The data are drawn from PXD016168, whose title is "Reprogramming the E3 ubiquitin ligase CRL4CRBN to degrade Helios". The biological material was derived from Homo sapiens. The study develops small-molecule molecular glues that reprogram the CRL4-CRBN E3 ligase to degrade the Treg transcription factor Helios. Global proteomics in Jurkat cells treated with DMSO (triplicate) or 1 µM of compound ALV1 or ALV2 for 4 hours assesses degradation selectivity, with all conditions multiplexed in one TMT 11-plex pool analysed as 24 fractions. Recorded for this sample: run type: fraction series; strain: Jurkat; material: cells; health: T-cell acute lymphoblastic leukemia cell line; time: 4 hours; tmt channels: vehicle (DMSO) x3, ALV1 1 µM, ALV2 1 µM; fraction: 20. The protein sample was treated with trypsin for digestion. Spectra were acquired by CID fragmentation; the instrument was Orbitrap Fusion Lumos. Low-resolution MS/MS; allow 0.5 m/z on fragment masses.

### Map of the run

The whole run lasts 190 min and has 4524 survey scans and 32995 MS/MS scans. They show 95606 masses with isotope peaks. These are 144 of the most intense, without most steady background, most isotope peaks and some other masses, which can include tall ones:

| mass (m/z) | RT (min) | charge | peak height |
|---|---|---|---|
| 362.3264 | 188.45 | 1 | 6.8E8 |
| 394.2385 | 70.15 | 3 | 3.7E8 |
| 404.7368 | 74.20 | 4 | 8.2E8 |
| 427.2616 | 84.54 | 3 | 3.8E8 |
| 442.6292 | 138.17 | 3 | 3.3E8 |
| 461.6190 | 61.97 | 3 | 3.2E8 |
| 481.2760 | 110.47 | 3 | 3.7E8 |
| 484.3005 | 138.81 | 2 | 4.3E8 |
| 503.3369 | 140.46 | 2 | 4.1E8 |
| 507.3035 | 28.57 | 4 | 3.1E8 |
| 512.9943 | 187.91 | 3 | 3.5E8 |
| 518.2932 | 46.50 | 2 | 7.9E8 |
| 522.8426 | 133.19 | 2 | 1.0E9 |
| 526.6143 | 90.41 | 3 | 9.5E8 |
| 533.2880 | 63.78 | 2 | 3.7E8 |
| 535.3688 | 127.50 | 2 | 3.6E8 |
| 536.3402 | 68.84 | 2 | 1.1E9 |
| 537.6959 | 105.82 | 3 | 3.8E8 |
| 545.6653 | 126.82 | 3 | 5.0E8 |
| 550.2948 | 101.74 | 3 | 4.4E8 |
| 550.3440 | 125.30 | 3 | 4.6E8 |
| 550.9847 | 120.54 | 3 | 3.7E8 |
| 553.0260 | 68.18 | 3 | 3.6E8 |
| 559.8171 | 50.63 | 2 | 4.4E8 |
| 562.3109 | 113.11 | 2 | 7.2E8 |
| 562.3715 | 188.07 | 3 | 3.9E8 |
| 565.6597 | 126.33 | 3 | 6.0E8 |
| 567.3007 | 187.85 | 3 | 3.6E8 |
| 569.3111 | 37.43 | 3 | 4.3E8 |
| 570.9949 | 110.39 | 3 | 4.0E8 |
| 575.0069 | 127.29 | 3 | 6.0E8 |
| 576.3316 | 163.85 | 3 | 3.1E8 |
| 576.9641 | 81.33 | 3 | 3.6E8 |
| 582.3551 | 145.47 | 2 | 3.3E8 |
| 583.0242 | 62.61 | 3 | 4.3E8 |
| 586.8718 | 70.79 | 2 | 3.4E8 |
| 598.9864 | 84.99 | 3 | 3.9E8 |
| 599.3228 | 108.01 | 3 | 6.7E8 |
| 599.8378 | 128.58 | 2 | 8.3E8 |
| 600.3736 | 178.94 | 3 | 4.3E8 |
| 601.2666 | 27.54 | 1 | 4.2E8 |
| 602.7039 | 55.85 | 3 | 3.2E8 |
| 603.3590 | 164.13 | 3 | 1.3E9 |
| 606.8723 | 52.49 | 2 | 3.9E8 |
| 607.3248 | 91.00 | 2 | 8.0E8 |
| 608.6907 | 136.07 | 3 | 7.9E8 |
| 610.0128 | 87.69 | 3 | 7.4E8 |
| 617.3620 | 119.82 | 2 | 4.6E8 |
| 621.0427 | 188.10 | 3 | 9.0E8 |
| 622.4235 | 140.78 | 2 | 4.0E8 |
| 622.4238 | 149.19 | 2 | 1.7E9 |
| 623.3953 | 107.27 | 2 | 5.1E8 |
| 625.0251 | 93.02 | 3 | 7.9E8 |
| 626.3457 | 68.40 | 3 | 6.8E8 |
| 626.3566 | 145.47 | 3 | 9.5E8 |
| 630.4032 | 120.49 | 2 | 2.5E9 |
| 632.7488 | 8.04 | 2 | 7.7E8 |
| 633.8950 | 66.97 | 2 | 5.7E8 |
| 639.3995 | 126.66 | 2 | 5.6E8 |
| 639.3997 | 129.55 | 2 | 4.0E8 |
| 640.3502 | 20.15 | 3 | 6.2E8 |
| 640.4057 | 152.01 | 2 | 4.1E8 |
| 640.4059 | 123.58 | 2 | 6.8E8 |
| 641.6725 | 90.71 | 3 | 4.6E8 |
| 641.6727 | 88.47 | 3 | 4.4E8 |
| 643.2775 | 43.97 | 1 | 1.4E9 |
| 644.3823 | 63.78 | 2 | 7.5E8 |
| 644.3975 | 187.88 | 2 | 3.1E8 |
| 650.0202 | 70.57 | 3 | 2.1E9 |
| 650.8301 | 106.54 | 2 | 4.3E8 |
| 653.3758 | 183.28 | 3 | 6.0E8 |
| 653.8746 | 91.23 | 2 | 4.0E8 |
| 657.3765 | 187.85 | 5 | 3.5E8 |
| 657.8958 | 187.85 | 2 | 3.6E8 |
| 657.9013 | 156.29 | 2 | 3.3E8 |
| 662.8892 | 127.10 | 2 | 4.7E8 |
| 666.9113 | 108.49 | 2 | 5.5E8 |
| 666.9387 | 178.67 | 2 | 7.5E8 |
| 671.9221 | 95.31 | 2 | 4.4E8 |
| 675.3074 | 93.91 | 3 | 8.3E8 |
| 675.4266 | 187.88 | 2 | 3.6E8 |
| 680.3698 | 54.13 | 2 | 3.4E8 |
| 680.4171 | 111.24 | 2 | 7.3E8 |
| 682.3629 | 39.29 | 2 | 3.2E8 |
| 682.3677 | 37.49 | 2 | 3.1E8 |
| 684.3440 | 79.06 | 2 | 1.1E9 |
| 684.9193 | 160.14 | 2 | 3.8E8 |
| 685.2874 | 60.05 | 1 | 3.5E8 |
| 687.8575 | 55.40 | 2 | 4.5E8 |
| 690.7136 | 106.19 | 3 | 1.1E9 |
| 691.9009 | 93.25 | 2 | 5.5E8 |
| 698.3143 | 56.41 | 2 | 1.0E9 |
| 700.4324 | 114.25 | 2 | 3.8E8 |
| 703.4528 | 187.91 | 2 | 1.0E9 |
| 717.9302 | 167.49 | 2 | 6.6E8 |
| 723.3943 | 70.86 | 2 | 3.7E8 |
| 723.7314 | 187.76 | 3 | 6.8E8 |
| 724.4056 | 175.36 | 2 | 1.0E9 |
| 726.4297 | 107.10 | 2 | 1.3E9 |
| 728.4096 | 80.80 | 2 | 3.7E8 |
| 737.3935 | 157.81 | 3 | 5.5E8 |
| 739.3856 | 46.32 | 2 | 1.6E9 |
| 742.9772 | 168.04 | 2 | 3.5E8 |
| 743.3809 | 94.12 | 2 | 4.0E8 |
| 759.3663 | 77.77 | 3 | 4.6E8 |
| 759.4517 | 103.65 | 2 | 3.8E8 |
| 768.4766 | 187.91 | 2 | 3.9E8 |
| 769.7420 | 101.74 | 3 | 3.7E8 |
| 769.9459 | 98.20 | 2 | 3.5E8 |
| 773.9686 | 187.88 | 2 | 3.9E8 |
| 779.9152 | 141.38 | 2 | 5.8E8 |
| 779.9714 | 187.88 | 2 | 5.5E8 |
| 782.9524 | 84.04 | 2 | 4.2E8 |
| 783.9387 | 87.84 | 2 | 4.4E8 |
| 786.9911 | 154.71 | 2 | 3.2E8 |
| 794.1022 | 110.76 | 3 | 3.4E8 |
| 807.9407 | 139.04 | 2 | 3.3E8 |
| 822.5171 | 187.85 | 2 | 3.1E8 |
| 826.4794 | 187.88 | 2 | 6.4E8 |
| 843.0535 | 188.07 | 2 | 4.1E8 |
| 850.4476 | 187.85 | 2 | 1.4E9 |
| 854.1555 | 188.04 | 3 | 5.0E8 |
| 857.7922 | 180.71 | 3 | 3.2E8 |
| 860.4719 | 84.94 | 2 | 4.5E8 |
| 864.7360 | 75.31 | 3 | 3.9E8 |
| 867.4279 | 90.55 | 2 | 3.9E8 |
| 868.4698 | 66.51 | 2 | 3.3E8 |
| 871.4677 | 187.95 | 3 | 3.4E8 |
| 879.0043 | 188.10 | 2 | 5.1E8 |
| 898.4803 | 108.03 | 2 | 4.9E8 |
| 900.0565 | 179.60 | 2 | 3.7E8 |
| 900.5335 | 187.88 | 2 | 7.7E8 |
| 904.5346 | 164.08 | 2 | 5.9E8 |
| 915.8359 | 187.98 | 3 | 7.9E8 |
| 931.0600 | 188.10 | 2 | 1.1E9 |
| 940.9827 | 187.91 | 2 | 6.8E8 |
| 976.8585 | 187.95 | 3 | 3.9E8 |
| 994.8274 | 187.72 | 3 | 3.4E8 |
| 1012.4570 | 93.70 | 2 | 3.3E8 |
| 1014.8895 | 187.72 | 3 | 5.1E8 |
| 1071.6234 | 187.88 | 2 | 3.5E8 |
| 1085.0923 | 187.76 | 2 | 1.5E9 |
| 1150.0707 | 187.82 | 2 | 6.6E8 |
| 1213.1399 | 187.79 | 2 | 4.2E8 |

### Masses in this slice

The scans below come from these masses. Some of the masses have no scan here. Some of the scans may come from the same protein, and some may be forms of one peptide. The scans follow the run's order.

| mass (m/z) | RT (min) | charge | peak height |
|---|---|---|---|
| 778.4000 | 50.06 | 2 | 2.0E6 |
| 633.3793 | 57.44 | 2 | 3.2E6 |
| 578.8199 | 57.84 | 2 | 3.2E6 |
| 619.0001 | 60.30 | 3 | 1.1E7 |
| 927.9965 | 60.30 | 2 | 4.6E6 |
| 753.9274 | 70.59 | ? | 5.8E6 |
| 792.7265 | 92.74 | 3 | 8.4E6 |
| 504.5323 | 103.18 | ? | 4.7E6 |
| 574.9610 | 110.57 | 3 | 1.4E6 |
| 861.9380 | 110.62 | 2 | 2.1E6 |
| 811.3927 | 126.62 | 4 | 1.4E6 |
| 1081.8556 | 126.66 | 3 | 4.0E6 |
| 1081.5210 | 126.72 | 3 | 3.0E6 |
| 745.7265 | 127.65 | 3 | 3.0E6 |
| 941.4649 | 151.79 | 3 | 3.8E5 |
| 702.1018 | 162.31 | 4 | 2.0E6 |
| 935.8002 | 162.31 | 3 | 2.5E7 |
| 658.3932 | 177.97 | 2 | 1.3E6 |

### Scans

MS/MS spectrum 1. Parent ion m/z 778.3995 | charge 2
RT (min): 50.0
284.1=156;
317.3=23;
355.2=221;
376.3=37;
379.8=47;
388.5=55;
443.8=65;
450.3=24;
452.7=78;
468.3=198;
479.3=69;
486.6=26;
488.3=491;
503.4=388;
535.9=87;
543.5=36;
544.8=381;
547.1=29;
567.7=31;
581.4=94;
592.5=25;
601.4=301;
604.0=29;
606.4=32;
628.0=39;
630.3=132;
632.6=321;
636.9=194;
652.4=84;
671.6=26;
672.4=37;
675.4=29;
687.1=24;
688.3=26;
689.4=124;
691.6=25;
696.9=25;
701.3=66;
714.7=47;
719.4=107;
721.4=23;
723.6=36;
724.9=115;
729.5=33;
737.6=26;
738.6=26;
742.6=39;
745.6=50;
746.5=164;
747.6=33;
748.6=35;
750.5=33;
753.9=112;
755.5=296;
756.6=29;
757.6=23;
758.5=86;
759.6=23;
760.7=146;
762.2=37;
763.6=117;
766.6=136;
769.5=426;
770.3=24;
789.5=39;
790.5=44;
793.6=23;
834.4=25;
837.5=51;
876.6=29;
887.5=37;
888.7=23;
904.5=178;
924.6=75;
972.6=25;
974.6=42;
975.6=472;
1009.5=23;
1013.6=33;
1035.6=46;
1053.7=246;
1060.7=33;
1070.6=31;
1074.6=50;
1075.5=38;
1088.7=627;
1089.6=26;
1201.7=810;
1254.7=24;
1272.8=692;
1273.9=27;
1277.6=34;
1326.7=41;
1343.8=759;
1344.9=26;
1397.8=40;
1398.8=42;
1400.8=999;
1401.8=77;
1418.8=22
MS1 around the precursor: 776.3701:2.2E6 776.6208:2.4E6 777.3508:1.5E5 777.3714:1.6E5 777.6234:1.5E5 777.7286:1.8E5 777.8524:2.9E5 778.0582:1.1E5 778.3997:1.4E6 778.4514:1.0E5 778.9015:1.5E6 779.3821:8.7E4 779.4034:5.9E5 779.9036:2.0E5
Ions assigned: 284.1 y3 +AGH, 355.2 y4 +A, 468.3 y5 +L, 581.4 y6 +L, 652.4 y7 +A, 837.5 y9 +GQ, 924.6 y10 +S, 1053.7 y11 +E, 317.3 b1 +[TMT6plex]-S, 388.5 b2 +A, 503.4 b3 +D, 719.4 b5 +ES, 904.5 b7 +GQ, 975.6 b8 +A, 1088.7 b9 +L, 1201.7 b10 +L, 1272.8 b11 +A, 1343.8 b12 +A, 1400.8 b13 +G, 450.3 y5-H2O, 1035.6 y11-H2O, 758.5 b6-H2O, 887.5 b7-NH3, 1070.6 b9-H2O, 1254.7 b11-H2O, 1326.7 b12-NH3, 1060.7 a9, 769.5 precursor-H2O 2+, 759.6 b6-H2O iso1, 888.7 b7-NH3 iso1, 1089.6 b9 iso1, 1273.9 b11 iso1, 1344.9 b12 iso1, 1401.8 b13 iso1
Rank 1: [TMT6plex]-SADESGQALLAAGH
Reliability: 0.99

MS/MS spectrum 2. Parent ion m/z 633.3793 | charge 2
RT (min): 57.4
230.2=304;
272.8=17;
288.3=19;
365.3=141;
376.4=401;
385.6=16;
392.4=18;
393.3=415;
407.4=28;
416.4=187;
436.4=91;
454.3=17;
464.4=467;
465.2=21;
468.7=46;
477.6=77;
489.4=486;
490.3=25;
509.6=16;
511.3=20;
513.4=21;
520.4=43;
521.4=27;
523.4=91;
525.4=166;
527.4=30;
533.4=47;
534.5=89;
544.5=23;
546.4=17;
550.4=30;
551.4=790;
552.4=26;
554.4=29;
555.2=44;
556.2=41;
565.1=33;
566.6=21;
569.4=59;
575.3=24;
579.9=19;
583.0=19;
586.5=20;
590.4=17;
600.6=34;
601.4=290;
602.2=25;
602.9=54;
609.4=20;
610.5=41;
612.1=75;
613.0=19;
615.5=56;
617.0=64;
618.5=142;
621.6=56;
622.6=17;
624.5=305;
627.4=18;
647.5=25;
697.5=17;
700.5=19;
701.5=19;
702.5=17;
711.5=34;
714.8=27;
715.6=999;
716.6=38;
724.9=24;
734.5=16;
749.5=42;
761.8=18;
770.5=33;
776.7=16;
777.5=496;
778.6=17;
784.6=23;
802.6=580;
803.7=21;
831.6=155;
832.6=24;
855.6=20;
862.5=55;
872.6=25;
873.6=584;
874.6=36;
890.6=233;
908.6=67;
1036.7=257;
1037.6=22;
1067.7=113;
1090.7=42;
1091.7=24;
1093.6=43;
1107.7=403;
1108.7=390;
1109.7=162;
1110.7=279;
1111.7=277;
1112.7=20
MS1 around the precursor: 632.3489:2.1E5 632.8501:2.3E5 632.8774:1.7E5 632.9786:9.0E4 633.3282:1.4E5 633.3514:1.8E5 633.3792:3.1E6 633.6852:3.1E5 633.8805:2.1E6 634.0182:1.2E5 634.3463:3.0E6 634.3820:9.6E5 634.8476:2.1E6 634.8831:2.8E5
Ions assigned: 376.4 y1 +K[TMT6plex], 489.4 y2 +I, 618.5 y3 +E, 715.6 y4 +P, 802.6 y5 +S, 873.6 y6 +A, 393.3 b1 +[TMT6plex]-Y, 464.4 b2 +A, 551.4 b3 +S, 777.5 b5 +PE, 890.6 b6 +I, 784.6 y5-H2O, 533.4 b3-H2O, 872.6 b6-H2O, 365.3 a1, 436.4 a2, 523.4 a3, 749.5 a5, 862.5 a6, 624.5 precursor-H2O 2+, 465.2 b2 iso1, 490.3 y2 iso1, 552.4 b3 iso1, 716.6 y4 iso1, 778.6 b5 iso1, 803.7 y5 iso1, 874.6 y6 iso1
Rank 1: [TMT6plex]-YASPEIK[TMT6plex]
Reliability: 0.99

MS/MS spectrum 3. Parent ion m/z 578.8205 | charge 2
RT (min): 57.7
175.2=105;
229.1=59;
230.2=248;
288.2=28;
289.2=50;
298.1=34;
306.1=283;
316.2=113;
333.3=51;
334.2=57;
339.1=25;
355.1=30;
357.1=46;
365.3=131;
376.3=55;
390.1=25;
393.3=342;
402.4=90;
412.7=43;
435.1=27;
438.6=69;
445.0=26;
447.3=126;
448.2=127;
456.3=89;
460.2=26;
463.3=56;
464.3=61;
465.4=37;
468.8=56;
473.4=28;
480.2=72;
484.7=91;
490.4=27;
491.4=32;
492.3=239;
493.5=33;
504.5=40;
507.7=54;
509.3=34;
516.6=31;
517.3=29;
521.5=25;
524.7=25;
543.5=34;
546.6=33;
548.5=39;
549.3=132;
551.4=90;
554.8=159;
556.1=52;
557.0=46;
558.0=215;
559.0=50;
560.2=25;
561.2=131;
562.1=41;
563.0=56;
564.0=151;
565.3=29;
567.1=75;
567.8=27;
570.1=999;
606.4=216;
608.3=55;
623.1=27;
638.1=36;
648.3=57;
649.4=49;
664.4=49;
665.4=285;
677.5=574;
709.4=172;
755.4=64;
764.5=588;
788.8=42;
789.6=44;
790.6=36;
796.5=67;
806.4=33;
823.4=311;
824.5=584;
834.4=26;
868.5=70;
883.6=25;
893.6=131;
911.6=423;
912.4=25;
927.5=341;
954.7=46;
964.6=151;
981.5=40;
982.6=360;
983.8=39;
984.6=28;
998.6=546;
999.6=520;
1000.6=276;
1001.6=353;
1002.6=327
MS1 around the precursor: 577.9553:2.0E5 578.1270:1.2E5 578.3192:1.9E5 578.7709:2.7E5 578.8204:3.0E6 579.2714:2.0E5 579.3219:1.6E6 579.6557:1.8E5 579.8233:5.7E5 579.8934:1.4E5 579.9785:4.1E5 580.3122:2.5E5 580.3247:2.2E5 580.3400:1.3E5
Ions assigned: 175.2 y1 +R, 333.3 y3 +SA, 480.2 y4 +F, 551.4 y5 +A, 665.4 y6 +N, 764.5 y7 +V, 393.3 b1 +[TMT6plex]-Y, 492.3 b2 +V, 606.4 b3 +N, 677.5 b4 +A, 824.5 b5 +F, 911.6 b6 +S, 982.6 b7 +A, 316.2 y3-NH3, 463.3 y4-NH3, 648.3 y6-NH3, 806.4 b5-H2O, 893.6 b6-H2O, 964.6 b7-H2O, 365.3 a1, 464.3 a2, 570.1 precursor-H2O 2+, 493.5 b2 iso1, 912.4 b6 iso1, 983.8 b7 iso1
Rank 1: [TMT6plex]-YVNAFSAR
Reliability: 0.99

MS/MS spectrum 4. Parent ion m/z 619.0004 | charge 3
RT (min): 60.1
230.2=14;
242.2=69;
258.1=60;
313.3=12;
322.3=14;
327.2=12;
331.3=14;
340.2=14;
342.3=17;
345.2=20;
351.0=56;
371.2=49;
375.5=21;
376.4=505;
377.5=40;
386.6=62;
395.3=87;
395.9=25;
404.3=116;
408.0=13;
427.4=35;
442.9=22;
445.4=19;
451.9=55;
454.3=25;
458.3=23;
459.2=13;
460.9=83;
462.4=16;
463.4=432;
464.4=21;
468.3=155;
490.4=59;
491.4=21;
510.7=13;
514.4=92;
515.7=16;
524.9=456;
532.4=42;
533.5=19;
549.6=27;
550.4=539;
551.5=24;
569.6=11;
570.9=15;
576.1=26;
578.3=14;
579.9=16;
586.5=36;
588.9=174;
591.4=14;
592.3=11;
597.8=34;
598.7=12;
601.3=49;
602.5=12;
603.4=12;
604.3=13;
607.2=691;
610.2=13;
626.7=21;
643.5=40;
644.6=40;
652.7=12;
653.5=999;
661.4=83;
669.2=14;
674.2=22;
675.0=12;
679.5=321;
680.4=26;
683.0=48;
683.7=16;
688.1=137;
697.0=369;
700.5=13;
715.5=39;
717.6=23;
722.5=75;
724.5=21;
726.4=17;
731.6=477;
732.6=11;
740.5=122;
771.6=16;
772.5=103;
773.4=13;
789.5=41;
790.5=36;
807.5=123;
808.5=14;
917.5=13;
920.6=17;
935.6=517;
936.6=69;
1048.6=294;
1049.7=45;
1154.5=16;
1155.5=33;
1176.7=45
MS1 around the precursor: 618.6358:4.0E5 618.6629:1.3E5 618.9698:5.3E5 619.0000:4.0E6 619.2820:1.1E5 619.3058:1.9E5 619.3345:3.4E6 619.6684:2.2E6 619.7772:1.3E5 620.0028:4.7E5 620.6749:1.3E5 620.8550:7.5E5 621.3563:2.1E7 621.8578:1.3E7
Ions assigned: 376.4 y1 +K[TMT6plex], 463.4 y2 +S, 550.4 y3 +S, 679.5 y4 +E, 807.5 y5 +Q, 404.3 y5 2+, 460.9 y6 2+ +L, 458.3 b2 +[TMT6plex]-VE, 586.5 b3 +Q, 715.5 b4 +E, 772.5 b5 +G, 935.6 b6 +Y, 468.3 b6 2+, 1048.6 b7 +L, 524.9 b7 2+, 1176.7 b8 +Q, 588.9 b8 2+, 653.5 b9 2+ +E, 697.0 b10 2+ +S, 740.5 b11 2+ +S, 532.4 y3-H2O, 661.4 y4-H2O, 789.5 y5-H2O, 688.1 b10-H2O 2+, 731.6 b11-H2O 2+, 377.5 y1 iso1, 464.4 y2 iso1, 533.5 y3-H2O iso1, 551.5 y3 iso1, 680.4 y4 iso1, 773.4 b5 iso1, 808.5 y5 iso1, 936.6 b6 iso1, 1049.7 b7 iso1
Rank 1: [TMT6plex]-VEQEGYLQESSK[TMT6plex]
Reliability: 0.99

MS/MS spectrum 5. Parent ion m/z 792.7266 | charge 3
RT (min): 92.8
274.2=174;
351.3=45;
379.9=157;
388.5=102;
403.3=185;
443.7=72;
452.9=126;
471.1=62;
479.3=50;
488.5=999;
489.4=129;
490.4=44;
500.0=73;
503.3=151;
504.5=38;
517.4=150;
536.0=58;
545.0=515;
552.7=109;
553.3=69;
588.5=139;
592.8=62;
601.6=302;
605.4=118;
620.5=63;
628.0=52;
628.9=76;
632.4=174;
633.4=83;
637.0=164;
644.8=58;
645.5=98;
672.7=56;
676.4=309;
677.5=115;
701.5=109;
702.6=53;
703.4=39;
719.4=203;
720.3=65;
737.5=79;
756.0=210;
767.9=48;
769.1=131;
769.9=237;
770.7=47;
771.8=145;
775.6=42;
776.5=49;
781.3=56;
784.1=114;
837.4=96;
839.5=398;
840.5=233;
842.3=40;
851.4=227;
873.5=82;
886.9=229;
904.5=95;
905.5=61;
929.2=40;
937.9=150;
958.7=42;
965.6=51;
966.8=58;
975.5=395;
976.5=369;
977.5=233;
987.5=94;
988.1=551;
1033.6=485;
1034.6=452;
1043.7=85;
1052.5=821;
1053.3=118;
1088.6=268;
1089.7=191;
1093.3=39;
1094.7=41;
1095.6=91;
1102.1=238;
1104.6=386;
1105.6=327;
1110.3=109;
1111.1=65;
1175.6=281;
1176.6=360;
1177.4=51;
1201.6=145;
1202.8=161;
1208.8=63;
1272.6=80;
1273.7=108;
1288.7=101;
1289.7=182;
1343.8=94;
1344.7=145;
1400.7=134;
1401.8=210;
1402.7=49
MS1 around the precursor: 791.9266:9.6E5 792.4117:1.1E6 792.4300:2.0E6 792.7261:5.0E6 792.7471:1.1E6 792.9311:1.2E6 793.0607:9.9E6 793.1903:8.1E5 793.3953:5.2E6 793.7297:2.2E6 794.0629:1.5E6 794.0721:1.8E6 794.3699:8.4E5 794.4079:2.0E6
Compared with scan 1, this peptide measures about 820.37 Da heavier. Recurring here: scan 1's b5, b7, b8, b9, b10, b11, b12 and b13. Shifted by that mass: scan 1's y3 to 1104.6 (y10 here), y4 to 1175.6 (y11 here), y5 to 1288.7 (y12 here), y6 to 1401.8 (y13 here).
Ions assigned: 274.2 y2 +VR, 403.3 y3 +E, 605.4 y5 +SD, 676.4 y6 +A, 839.5 y7 +Y, 976.5 y8 +H, 1033.6 y9 +G, 517.4 y9 2+, 1104.6 y10 +A, 552.7 y10 2+, 1175.6 y11 +A, 588.5 y11 2+, 1288.7 y12 +L, 644.8 y12 2+, 1401.8 y13 +L, 937.9 y18 2+, 503.3 b3 +[TMT6plex]-SAD, 632.4 b4 +E, 719.4 b5 +S, 776.5 b6 +G, 904.5 b7 +Q, 975.5 b8 +A, 1088.6 b9 +L, 545.0 b9 2+, 1201.6 b10 +L, 601.6 b10 2+, 1272.6 b11 +A, 637.0 b11 2+, 1343.8 b12 +A, 1400.7 b13 +G, 987.5 b18 2+, 628.0 b11-H2O 2+, 504.5 b3 iso1, 633.4 b4 iso1, 677.5 y6 iso1, 720.3 b5 iso1, 840.5 y7 iso1, 905.5 b7 iso1, 977.5 y8 iso1, 1089.7 b9 iso1, 1105.6 y10 iso1, 1402.7 y13 iso1
Rank 1: [TMT6plex]-SADESGQALLAAGHYASDEVR
Reliability: 0.99

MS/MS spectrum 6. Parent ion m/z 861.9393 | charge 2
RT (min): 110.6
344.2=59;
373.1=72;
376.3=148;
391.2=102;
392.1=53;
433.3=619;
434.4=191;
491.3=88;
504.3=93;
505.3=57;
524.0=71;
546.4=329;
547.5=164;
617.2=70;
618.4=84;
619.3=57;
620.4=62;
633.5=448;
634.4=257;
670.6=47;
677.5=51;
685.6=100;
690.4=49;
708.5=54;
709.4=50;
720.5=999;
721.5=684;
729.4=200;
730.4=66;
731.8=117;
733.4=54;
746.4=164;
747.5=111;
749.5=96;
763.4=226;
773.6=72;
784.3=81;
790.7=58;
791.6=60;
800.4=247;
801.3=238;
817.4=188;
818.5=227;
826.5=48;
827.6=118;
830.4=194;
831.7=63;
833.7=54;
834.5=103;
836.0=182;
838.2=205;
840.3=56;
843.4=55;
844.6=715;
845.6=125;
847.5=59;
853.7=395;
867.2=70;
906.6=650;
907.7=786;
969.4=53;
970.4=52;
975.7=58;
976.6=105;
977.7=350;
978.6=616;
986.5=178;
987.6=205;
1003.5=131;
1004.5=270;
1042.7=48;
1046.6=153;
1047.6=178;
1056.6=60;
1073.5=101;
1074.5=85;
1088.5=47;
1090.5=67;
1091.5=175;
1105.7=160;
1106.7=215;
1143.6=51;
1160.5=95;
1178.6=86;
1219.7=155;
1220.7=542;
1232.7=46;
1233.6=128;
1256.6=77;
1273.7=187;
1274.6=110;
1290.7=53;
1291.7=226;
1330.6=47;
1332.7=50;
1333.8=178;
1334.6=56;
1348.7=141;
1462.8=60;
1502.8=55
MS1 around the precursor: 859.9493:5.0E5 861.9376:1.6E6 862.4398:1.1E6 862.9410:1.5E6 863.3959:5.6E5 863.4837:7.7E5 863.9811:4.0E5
Ions assigned: 376.3 y1 +K[TMT6plex], 433.3 y2 +G, 546.4 y3 +L, 633.5 y4 +S, 720.5 y5 +S, 906.6 y6 +W, 977.7 y7 +A, 1105.7 y8 +Q, 1219.7 y9 +N, 391.2 b3 +C[Carbamidomethyl]TE, 504.3 b4 +L, 618.4 b5 +N, 746.4 b6 +Q, 817.4 b7 +A, 1003.5 b8 +W, 1090.5 b9 +S, 1290.7 b11 +SL, 373.1 b3-H2O, 729.4 b6-NH3, 800.4 b7-NH3, 986.5 b8-NH3, 1073.5 b9-NH3, 1160.5 b10-NH3, 1273.7 b11-NH3, 1330.6 b12-NH3, 434.4 y2 iso1, 730.4 b6-NH3 iso1, 1074.5 b9-NH3 iso1, 1274.6 b11-NH3 iso1
Rank 1: C[Carbamidomethyl]TELNQAWSSLGK[TMT6plex]
Reliability: 0.99

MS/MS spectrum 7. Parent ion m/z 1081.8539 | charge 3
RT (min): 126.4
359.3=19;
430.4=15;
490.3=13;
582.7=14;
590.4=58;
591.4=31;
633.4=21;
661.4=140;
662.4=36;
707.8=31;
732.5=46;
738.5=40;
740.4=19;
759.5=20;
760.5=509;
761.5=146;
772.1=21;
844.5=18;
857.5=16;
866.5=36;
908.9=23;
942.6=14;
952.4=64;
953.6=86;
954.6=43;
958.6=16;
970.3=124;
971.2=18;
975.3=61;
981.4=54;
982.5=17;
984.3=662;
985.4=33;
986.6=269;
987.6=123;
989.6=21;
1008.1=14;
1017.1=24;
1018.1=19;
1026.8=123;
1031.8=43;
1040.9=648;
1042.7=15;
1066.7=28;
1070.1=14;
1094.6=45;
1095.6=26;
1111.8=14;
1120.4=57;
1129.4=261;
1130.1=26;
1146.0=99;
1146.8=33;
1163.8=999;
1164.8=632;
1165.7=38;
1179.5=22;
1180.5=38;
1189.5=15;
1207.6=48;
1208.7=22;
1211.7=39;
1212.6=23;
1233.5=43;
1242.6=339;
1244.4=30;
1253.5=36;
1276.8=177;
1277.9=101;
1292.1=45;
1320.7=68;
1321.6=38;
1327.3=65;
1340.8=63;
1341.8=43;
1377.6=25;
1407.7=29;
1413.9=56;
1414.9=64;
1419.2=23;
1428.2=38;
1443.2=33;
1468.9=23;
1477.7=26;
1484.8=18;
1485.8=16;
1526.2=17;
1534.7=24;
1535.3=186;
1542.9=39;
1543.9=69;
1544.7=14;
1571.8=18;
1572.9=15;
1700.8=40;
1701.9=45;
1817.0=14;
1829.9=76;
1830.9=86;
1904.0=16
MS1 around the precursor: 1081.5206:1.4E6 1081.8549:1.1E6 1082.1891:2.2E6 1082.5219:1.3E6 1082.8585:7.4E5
Ions assigned: no ion series assigned
Rank 1: no peptide assigned

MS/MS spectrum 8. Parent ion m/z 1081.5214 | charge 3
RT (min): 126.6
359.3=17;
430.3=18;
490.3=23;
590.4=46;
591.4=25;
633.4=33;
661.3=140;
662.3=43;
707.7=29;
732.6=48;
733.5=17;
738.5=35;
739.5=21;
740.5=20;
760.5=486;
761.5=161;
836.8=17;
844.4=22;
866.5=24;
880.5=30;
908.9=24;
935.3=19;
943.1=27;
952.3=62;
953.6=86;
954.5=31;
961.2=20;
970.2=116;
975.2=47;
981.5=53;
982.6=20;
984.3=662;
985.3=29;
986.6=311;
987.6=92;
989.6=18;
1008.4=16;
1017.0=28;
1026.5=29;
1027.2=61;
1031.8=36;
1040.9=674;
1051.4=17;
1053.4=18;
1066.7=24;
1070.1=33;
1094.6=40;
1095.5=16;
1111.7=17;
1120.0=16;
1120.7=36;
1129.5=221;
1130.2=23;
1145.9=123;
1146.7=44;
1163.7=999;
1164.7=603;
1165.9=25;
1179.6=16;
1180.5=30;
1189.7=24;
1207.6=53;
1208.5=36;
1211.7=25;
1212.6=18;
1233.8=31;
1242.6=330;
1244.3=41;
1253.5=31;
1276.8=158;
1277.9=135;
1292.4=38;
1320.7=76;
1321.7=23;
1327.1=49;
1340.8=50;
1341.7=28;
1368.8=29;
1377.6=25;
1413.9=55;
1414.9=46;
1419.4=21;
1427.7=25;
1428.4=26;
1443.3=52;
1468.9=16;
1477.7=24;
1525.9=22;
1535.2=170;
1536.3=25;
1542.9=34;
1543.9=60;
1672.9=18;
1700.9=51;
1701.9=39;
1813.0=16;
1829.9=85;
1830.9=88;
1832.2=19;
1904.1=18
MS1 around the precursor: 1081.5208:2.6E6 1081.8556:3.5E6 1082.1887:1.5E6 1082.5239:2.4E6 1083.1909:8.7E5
Ions assigned: 490.3 y4, 738.5 y6 +FT, 866.5 y7 +Q, 953.6 y8 +S, 1066.7 y9 +L, 1163.7 y10 +P, 1276.8 y11 +L, 1413.9 y12 +H, 1542.9 y13 +E, 952.3 y17 2+, 1129.5 y20 2+ +PQE, 359.3 b1 +[TMT6plex]-E, 430.3 b2 +A, 590.4 b3 +C[Carbamidomethyl], 661.3 b4 +A, 760.5 b5 +V, 986.6 b7 +PE, 1211.7 b9 +PQ, 1340.8 b10 +E, 1700.9 b14, 1829.9 b15 +E, 984.3 b16 2+ +H, 1040.9 b17 2+ +L, 1145.9 b19 2+ +PL, 662.3 b4 iso1, 739.5 y6 iso1, 761.5 b5 iso1, 954.5 y8 iso1, 987.6 b7 iso1, 1164.7 y10 iso1, 1212.6 b9 iso1, 1277.9 y11 iso1, 1341.7 b10 iso1, 1414.9 y12 iso1, 1701.9 b14 iso1, 1830.9 b15 iso1
Rank 1: [TMT6plex]-EAC[Carbamidomethyl]AVPEPQESGSEEHLPLSQFTTVDR
Reliability: 0.99

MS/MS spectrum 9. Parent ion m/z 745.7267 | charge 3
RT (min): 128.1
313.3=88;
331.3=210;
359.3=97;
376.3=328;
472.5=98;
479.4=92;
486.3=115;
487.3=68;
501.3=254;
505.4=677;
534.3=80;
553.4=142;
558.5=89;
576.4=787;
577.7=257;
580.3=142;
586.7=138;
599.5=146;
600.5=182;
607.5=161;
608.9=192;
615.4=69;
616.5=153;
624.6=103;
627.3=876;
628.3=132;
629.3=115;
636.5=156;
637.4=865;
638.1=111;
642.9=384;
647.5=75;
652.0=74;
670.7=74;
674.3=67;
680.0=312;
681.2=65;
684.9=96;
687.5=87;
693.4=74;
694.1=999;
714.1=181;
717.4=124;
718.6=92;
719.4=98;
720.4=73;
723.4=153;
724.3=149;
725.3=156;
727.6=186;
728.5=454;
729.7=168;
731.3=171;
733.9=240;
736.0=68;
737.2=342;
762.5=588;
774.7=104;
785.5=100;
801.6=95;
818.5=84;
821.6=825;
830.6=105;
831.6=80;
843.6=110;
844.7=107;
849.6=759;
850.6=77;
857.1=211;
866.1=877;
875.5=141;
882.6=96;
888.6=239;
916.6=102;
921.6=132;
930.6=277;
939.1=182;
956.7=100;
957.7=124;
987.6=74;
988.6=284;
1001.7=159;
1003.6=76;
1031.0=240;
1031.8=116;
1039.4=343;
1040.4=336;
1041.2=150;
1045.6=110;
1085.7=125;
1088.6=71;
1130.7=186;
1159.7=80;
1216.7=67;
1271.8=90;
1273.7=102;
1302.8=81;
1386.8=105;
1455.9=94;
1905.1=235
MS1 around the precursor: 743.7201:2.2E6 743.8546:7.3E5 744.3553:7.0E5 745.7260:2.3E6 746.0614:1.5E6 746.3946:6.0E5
Ions assigned: 376.3 y1 +K[TMT6plex], 505.4 y2 +E, 576.4 y3 +A, 762.5 y4 +W, 849.6 y5 +S, 624.6 y11 2+, 501.3 b3 +[TMT6plex]-PSS, 875.5 b7, 988.6 b8 +L, 1045.6 b9 +G, 1159.7 b11 +GG, 580.3 b11 2+, 1216.7 b12 +G, 608.9 b12 2+, 1273.7 b13 +G, 637.4 b13 2+, 1386.8 b14 +L, 694.1 b14 2+, 737.2 b15 2+ +S, 830.6 b16 2+ +W, 866.1 b17 2+ +A, 930.6 b18 2+ +E, 359.3 y1-NH3, 1001.7 y7-H2O, 615.4 y11-H2O 2+, 684.9 b14-H2O 2+, 728.5 b15-H2O 2+, 821.6 b16-H2O 2+, 857.1 b17-H2O 2+, 921.6 b18-H2O 2+, 558.5 y9-H2O 2+ or y3-H2O, 850.6 y5 iso1
Rank 1: [TMT6plex]-PSSSDTALGGGGGLSWAEK[TMT6plex]
Reliability: 0.99

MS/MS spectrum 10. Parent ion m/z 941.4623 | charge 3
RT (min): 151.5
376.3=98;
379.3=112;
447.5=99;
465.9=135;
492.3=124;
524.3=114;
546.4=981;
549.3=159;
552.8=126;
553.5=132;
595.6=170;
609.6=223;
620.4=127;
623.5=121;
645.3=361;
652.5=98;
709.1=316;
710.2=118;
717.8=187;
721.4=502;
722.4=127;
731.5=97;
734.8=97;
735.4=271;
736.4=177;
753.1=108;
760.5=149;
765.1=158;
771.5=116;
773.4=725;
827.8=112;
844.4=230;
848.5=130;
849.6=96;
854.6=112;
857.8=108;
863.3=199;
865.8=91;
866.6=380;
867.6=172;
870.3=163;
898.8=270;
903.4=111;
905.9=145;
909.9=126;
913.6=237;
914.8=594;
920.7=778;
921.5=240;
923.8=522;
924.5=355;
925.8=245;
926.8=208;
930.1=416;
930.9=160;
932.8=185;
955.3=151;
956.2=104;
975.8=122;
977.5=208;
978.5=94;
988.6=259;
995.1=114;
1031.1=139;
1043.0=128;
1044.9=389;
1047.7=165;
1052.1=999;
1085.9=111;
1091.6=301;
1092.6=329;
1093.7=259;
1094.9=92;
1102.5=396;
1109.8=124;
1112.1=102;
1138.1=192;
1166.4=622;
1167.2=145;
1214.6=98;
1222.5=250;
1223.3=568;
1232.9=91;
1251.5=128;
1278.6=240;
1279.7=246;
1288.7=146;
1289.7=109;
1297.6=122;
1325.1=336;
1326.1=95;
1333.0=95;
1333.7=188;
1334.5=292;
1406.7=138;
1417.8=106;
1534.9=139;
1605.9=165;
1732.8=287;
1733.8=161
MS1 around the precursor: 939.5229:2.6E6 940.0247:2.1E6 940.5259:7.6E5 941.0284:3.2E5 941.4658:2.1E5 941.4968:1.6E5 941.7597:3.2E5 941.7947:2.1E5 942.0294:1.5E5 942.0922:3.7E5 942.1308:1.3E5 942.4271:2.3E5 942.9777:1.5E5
Ions assigned: 379.3 y3 +GM[Oxidation]R, 492.3 y4 +L, 620.4 y5 +Q, 735.4 y6 +D, 848.5 y7 +L, 977.5 y8 +Q[Deamidated], 1092.6 y9 +D, 1278.6 y10 +W, 1406.7 y11 +Q, 1534.9 y12 +Q, 1605.9 y13 +A, 623.5 b3 +[TMT6plex]-YTE, 760.5 b4 +H, 1047.7 b7 +STV, 524.3 b7 2+, 552.8 b8 2+ +G, 609.6 b9 2+ +L, 1288.7 b10 +A, 645.3 b10 2+, 709.1 b11 2+ +Q, 923.8 b14 2+ +QWD, 1044.9 b16 2+ +Q[Deamidated]L, 1102.5 b17 2+ +D, 1166.4 b18 2+ +Q, 1222.5 b19 2+ +L, 1251.5 b20 2+ +G, 1325.1 b21 2+ +M[Oxidation], 978.5 y8 iso1, 1093.7 y9 iso1, 1289.7 b10 iso1
Rank 1: [TMT6plex]-YTEHSTVGLAQQWDQ[Deamidated]LDQLGM[Oxidation]R
Reliability: 0.65
Other possibilities: [TMT6plex]-YTEHSTVGLAQQ[Deamidated]WDQLDQLGM[Oxidation]R, 0.20; [TMT6plex]-YTEHSTVGLAQ[Deamidated]QWDQLDQLGM[Oxidation]R, 0.05
Localization is not certain.

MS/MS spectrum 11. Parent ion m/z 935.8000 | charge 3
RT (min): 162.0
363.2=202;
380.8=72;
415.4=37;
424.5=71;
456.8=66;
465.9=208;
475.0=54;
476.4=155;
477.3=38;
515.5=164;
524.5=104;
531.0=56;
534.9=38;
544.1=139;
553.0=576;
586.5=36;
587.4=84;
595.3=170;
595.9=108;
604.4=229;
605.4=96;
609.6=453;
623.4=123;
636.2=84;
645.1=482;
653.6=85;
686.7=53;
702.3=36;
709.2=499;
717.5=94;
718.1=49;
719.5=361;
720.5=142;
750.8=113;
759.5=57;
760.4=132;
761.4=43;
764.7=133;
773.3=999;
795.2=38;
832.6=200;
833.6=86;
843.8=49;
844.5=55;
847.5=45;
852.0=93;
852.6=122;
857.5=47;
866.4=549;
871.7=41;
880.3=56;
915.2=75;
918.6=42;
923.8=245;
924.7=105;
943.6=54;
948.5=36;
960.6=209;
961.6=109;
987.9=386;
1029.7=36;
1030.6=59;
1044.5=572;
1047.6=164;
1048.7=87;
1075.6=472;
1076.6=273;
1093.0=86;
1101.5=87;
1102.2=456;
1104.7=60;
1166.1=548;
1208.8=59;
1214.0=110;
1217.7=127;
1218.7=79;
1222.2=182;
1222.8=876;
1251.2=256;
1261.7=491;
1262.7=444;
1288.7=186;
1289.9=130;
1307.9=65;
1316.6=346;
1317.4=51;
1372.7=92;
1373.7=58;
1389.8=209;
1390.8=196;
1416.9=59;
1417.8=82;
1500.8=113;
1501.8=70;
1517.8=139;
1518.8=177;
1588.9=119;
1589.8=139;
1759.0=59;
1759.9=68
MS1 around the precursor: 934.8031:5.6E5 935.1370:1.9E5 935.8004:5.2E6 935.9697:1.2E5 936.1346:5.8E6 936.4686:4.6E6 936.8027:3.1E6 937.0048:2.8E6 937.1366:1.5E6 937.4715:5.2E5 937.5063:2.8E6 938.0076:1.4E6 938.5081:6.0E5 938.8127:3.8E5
Ions assigned: 363.2 y3 +GMR, 476.4 y4 +L, 604.4 y5 +Q, 719.5 y6 +D, 832.6 y7 +L, 960.6 y8 +Q, 1075.6 y9 +D, 1261.7 y10 +W, 1389.8 y11 +Q, 1517.8 y12 +Q, 759.5 y12 2+, 1588.9 y13 +A, 795.2 y13 2+, 1759.0 y15 +GL, 880.3 y15 2+, 623.4 b3 +[TMT6plex]-YTE, 760.4 b4 +H, 380.8 b4 2+, 847.5 b5 +S, 424.5 b5 2+, 948.5 b6 +T, 475.0 b6 2+, 1047.6 b7 +V, 524.5 b7 2+, 1104.7 b8 +G, 553.0 b8 2+, 1217.7 b9 +L, 609.6 b9 2+, 1288.7 b10 +A, 645.1 b10 2+, 1416.9 b11 +Q, 709.2 b11 2+, 773.3 b12 2+ +Q, 866.4 b13 2+ +W, 923.8 b14 2+ +D, 987.9 b15 2+ +Q, 1044.5 b16 2+ +L, 1101.5 b17 2+ +D, 1166.1 b18 2+ +Q, 1222.2 b19 2+ +L, 1316.6 b21 2+ +GM, 587.4 y5-NH3, 702.3 y6-NH3, 943.6 y8-NH3, 1372.7 y11-NH3, 1500.8 y12-NH3, 477.3 y4 iso1, 720.5 y6 iso1, 761.4 b4 iso1, 833.6 y7 iso1, 961.6 y8 iso1, 1048.7 b7 iso1, 1076.6 y9 iso1, 1218.7 b9 iso1, 1262.7 y10 iso1, 1289.9 b10 iso1, 1373.7 y11-NH3 iso1, 1390.8 y11 iso1, 1501.8 y12-NH3 iso1, 1589.8 y13 iso1, 1759.9 y15 iso1
Rank 1: [TMT6plex]-YTEHSTVGLAQQWDQLDQLGMR
Reliability: 0.99

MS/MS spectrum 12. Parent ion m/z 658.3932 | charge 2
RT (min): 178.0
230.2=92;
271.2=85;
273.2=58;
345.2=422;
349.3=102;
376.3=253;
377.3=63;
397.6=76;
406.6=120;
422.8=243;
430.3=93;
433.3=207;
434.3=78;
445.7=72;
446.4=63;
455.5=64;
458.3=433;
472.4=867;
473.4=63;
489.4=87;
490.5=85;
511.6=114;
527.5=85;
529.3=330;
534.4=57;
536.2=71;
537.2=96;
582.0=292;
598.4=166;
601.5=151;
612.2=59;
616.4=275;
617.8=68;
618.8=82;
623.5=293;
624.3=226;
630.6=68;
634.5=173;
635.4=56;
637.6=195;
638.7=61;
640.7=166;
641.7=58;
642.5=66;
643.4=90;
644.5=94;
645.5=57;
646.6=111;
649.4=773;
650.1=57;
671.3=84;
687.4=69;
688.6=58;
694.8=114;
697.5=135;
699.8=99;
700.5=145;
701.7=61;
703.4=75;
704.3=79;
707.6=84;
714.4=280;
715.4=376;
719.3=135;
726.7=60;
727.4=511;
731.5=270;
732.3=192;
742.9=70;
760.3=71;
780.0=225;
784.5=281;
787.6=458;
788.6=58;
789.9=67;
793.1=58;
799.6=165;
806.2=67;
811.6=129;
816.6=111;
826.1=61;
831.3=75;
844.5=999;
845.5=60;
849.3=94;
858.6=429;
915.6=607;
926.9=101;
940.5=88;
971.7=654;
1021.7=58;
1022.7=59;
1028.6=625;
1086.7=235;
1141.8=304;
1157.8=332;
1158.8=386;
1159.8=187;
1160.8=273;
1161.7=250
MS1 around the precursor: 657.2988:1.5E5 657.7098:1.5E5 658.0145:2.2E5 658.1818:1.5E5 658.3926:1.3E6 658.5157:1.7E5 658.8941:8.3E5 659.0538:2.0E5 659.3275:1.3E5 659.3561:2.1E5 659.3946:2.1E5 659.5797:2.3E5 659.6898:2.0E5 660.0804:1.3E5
Ions assigned: 472.4 y4, 601.5 y5 +Q[Deamidated], 700.5 y6 +V, 787.6 y7 +S, 858.6 y8 +A, 971.7 y9 +L, 345.2 b1 +[TMT6plex]-D, 458.3 b2 +L, 529.3 b3 +A, 616.4 b4 +S, 715.4 b5 +V, 844.5 b6 +Q[Deamidated], 915.6 b7 +A, 1028.6 b8 +L, 1141.8 b9 +L, 271.2 y2-NH3, 455.5 y4-NH3, 598.4 b4-H2O, 697.5 b5-H2O, 430.3 a2, 649.4 precursor-H2O 2+, 473.4 y4 iso1, 701.7 y6 iso1, 788.6 y7 iso1, 845.5 b6 iso1
Rank 1: [TMT6plex]-DLASVQ[Deamidated]ALLR
Reliability: 0.99

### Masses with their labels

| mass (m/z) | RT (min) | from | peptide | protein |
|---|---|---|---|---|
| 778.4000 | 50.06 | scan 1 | [TMT6plex]-SADESGQALLAAGH | SPTAN1 |
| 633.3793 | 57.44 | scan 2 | [TMT6plex]-YASPEIK[TMT6plex] | SPTAN1 |
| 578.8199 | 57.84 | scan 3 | [TMT6plex]-YVNAFSAR | MYB |
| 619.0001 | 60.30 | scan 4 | [TMT6plex]-VEQEGYLQESSK[TMT6plex] | MYB |
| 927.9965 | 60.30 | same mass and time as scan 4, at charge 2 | [TMT6plex]-VEQEGYLQESSK[TMT6plex] | MYB |
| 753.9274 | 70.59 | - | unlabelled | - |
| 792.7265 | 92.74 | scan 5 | [TMT6plex]-SADESGQALLAAGHYASDEVR | SPTAN1 |
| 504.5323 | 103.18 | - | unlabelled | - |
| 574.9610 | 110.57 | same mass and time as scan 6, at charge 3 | C[Carbamidomethyl]TELNQAWSSLGK[TMT6plex] | SPTAN1 |
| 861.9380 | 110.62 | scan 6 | C[Carbamidomethyl]TELNQAWSSLGK[TMT6plex] | SPTAN1 |
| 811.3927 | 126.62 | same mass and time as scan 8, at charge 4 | [TMT6plex]-EAC[Carbamidomethyl]AVPEPQESGSEEHLPLSQFTTVDR | DOP1B |
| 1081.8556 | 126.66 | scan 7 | unlabelled | - |
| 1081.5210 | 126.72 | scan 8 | [TMT6plex]-EAC[Carbamidomethyl]AVPEPQESGSEEHLPLSQFTTVDR | DOP1B |
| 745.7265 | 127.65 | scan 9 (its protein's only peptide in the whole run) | [TMT6plex]-PSSSDTALGGGGGLSWAEK[TMT6plex] | CDK13 (rests on one peptide) |
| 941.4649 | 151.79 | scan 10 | [TMT6plex]-YTEHSTVGLAQQWDQ[Deamidated]LDQLGM[Oxidation]R (site uncertain) | SPTAN1 |
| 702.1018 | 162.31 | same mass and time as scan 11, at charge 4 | [TMT6plex]-YTEHSTVGLAQQWDQLDQLGMR | SPTAN1 |
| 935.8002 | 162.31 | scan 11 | [TMT6plex]-YTEHSTVGLAQQWDQLDQLGMR | SPTAN1 |
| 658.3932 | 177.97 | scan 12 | [TMT6plex]-DLASVQ[Deamidated]ALLR | SPTAN1 |

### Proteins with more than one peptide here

- Scans 1, 2, 5, 6, 10, 11 and 12: 6 peptides of Spectrin alpha chain, non-erythrocytic 1 (SPTAN1, Q13813). These scans cover residues 286-295, 419-439, 1314-1326, 1411-1417 and 2282-2303 of its 2472 residues.
- Scans 3 and 4: 2 peptides of Transcriptional activator Myb (MYB, P10242). These scans cover residues 193-204 and 629-636 of its 640 residues.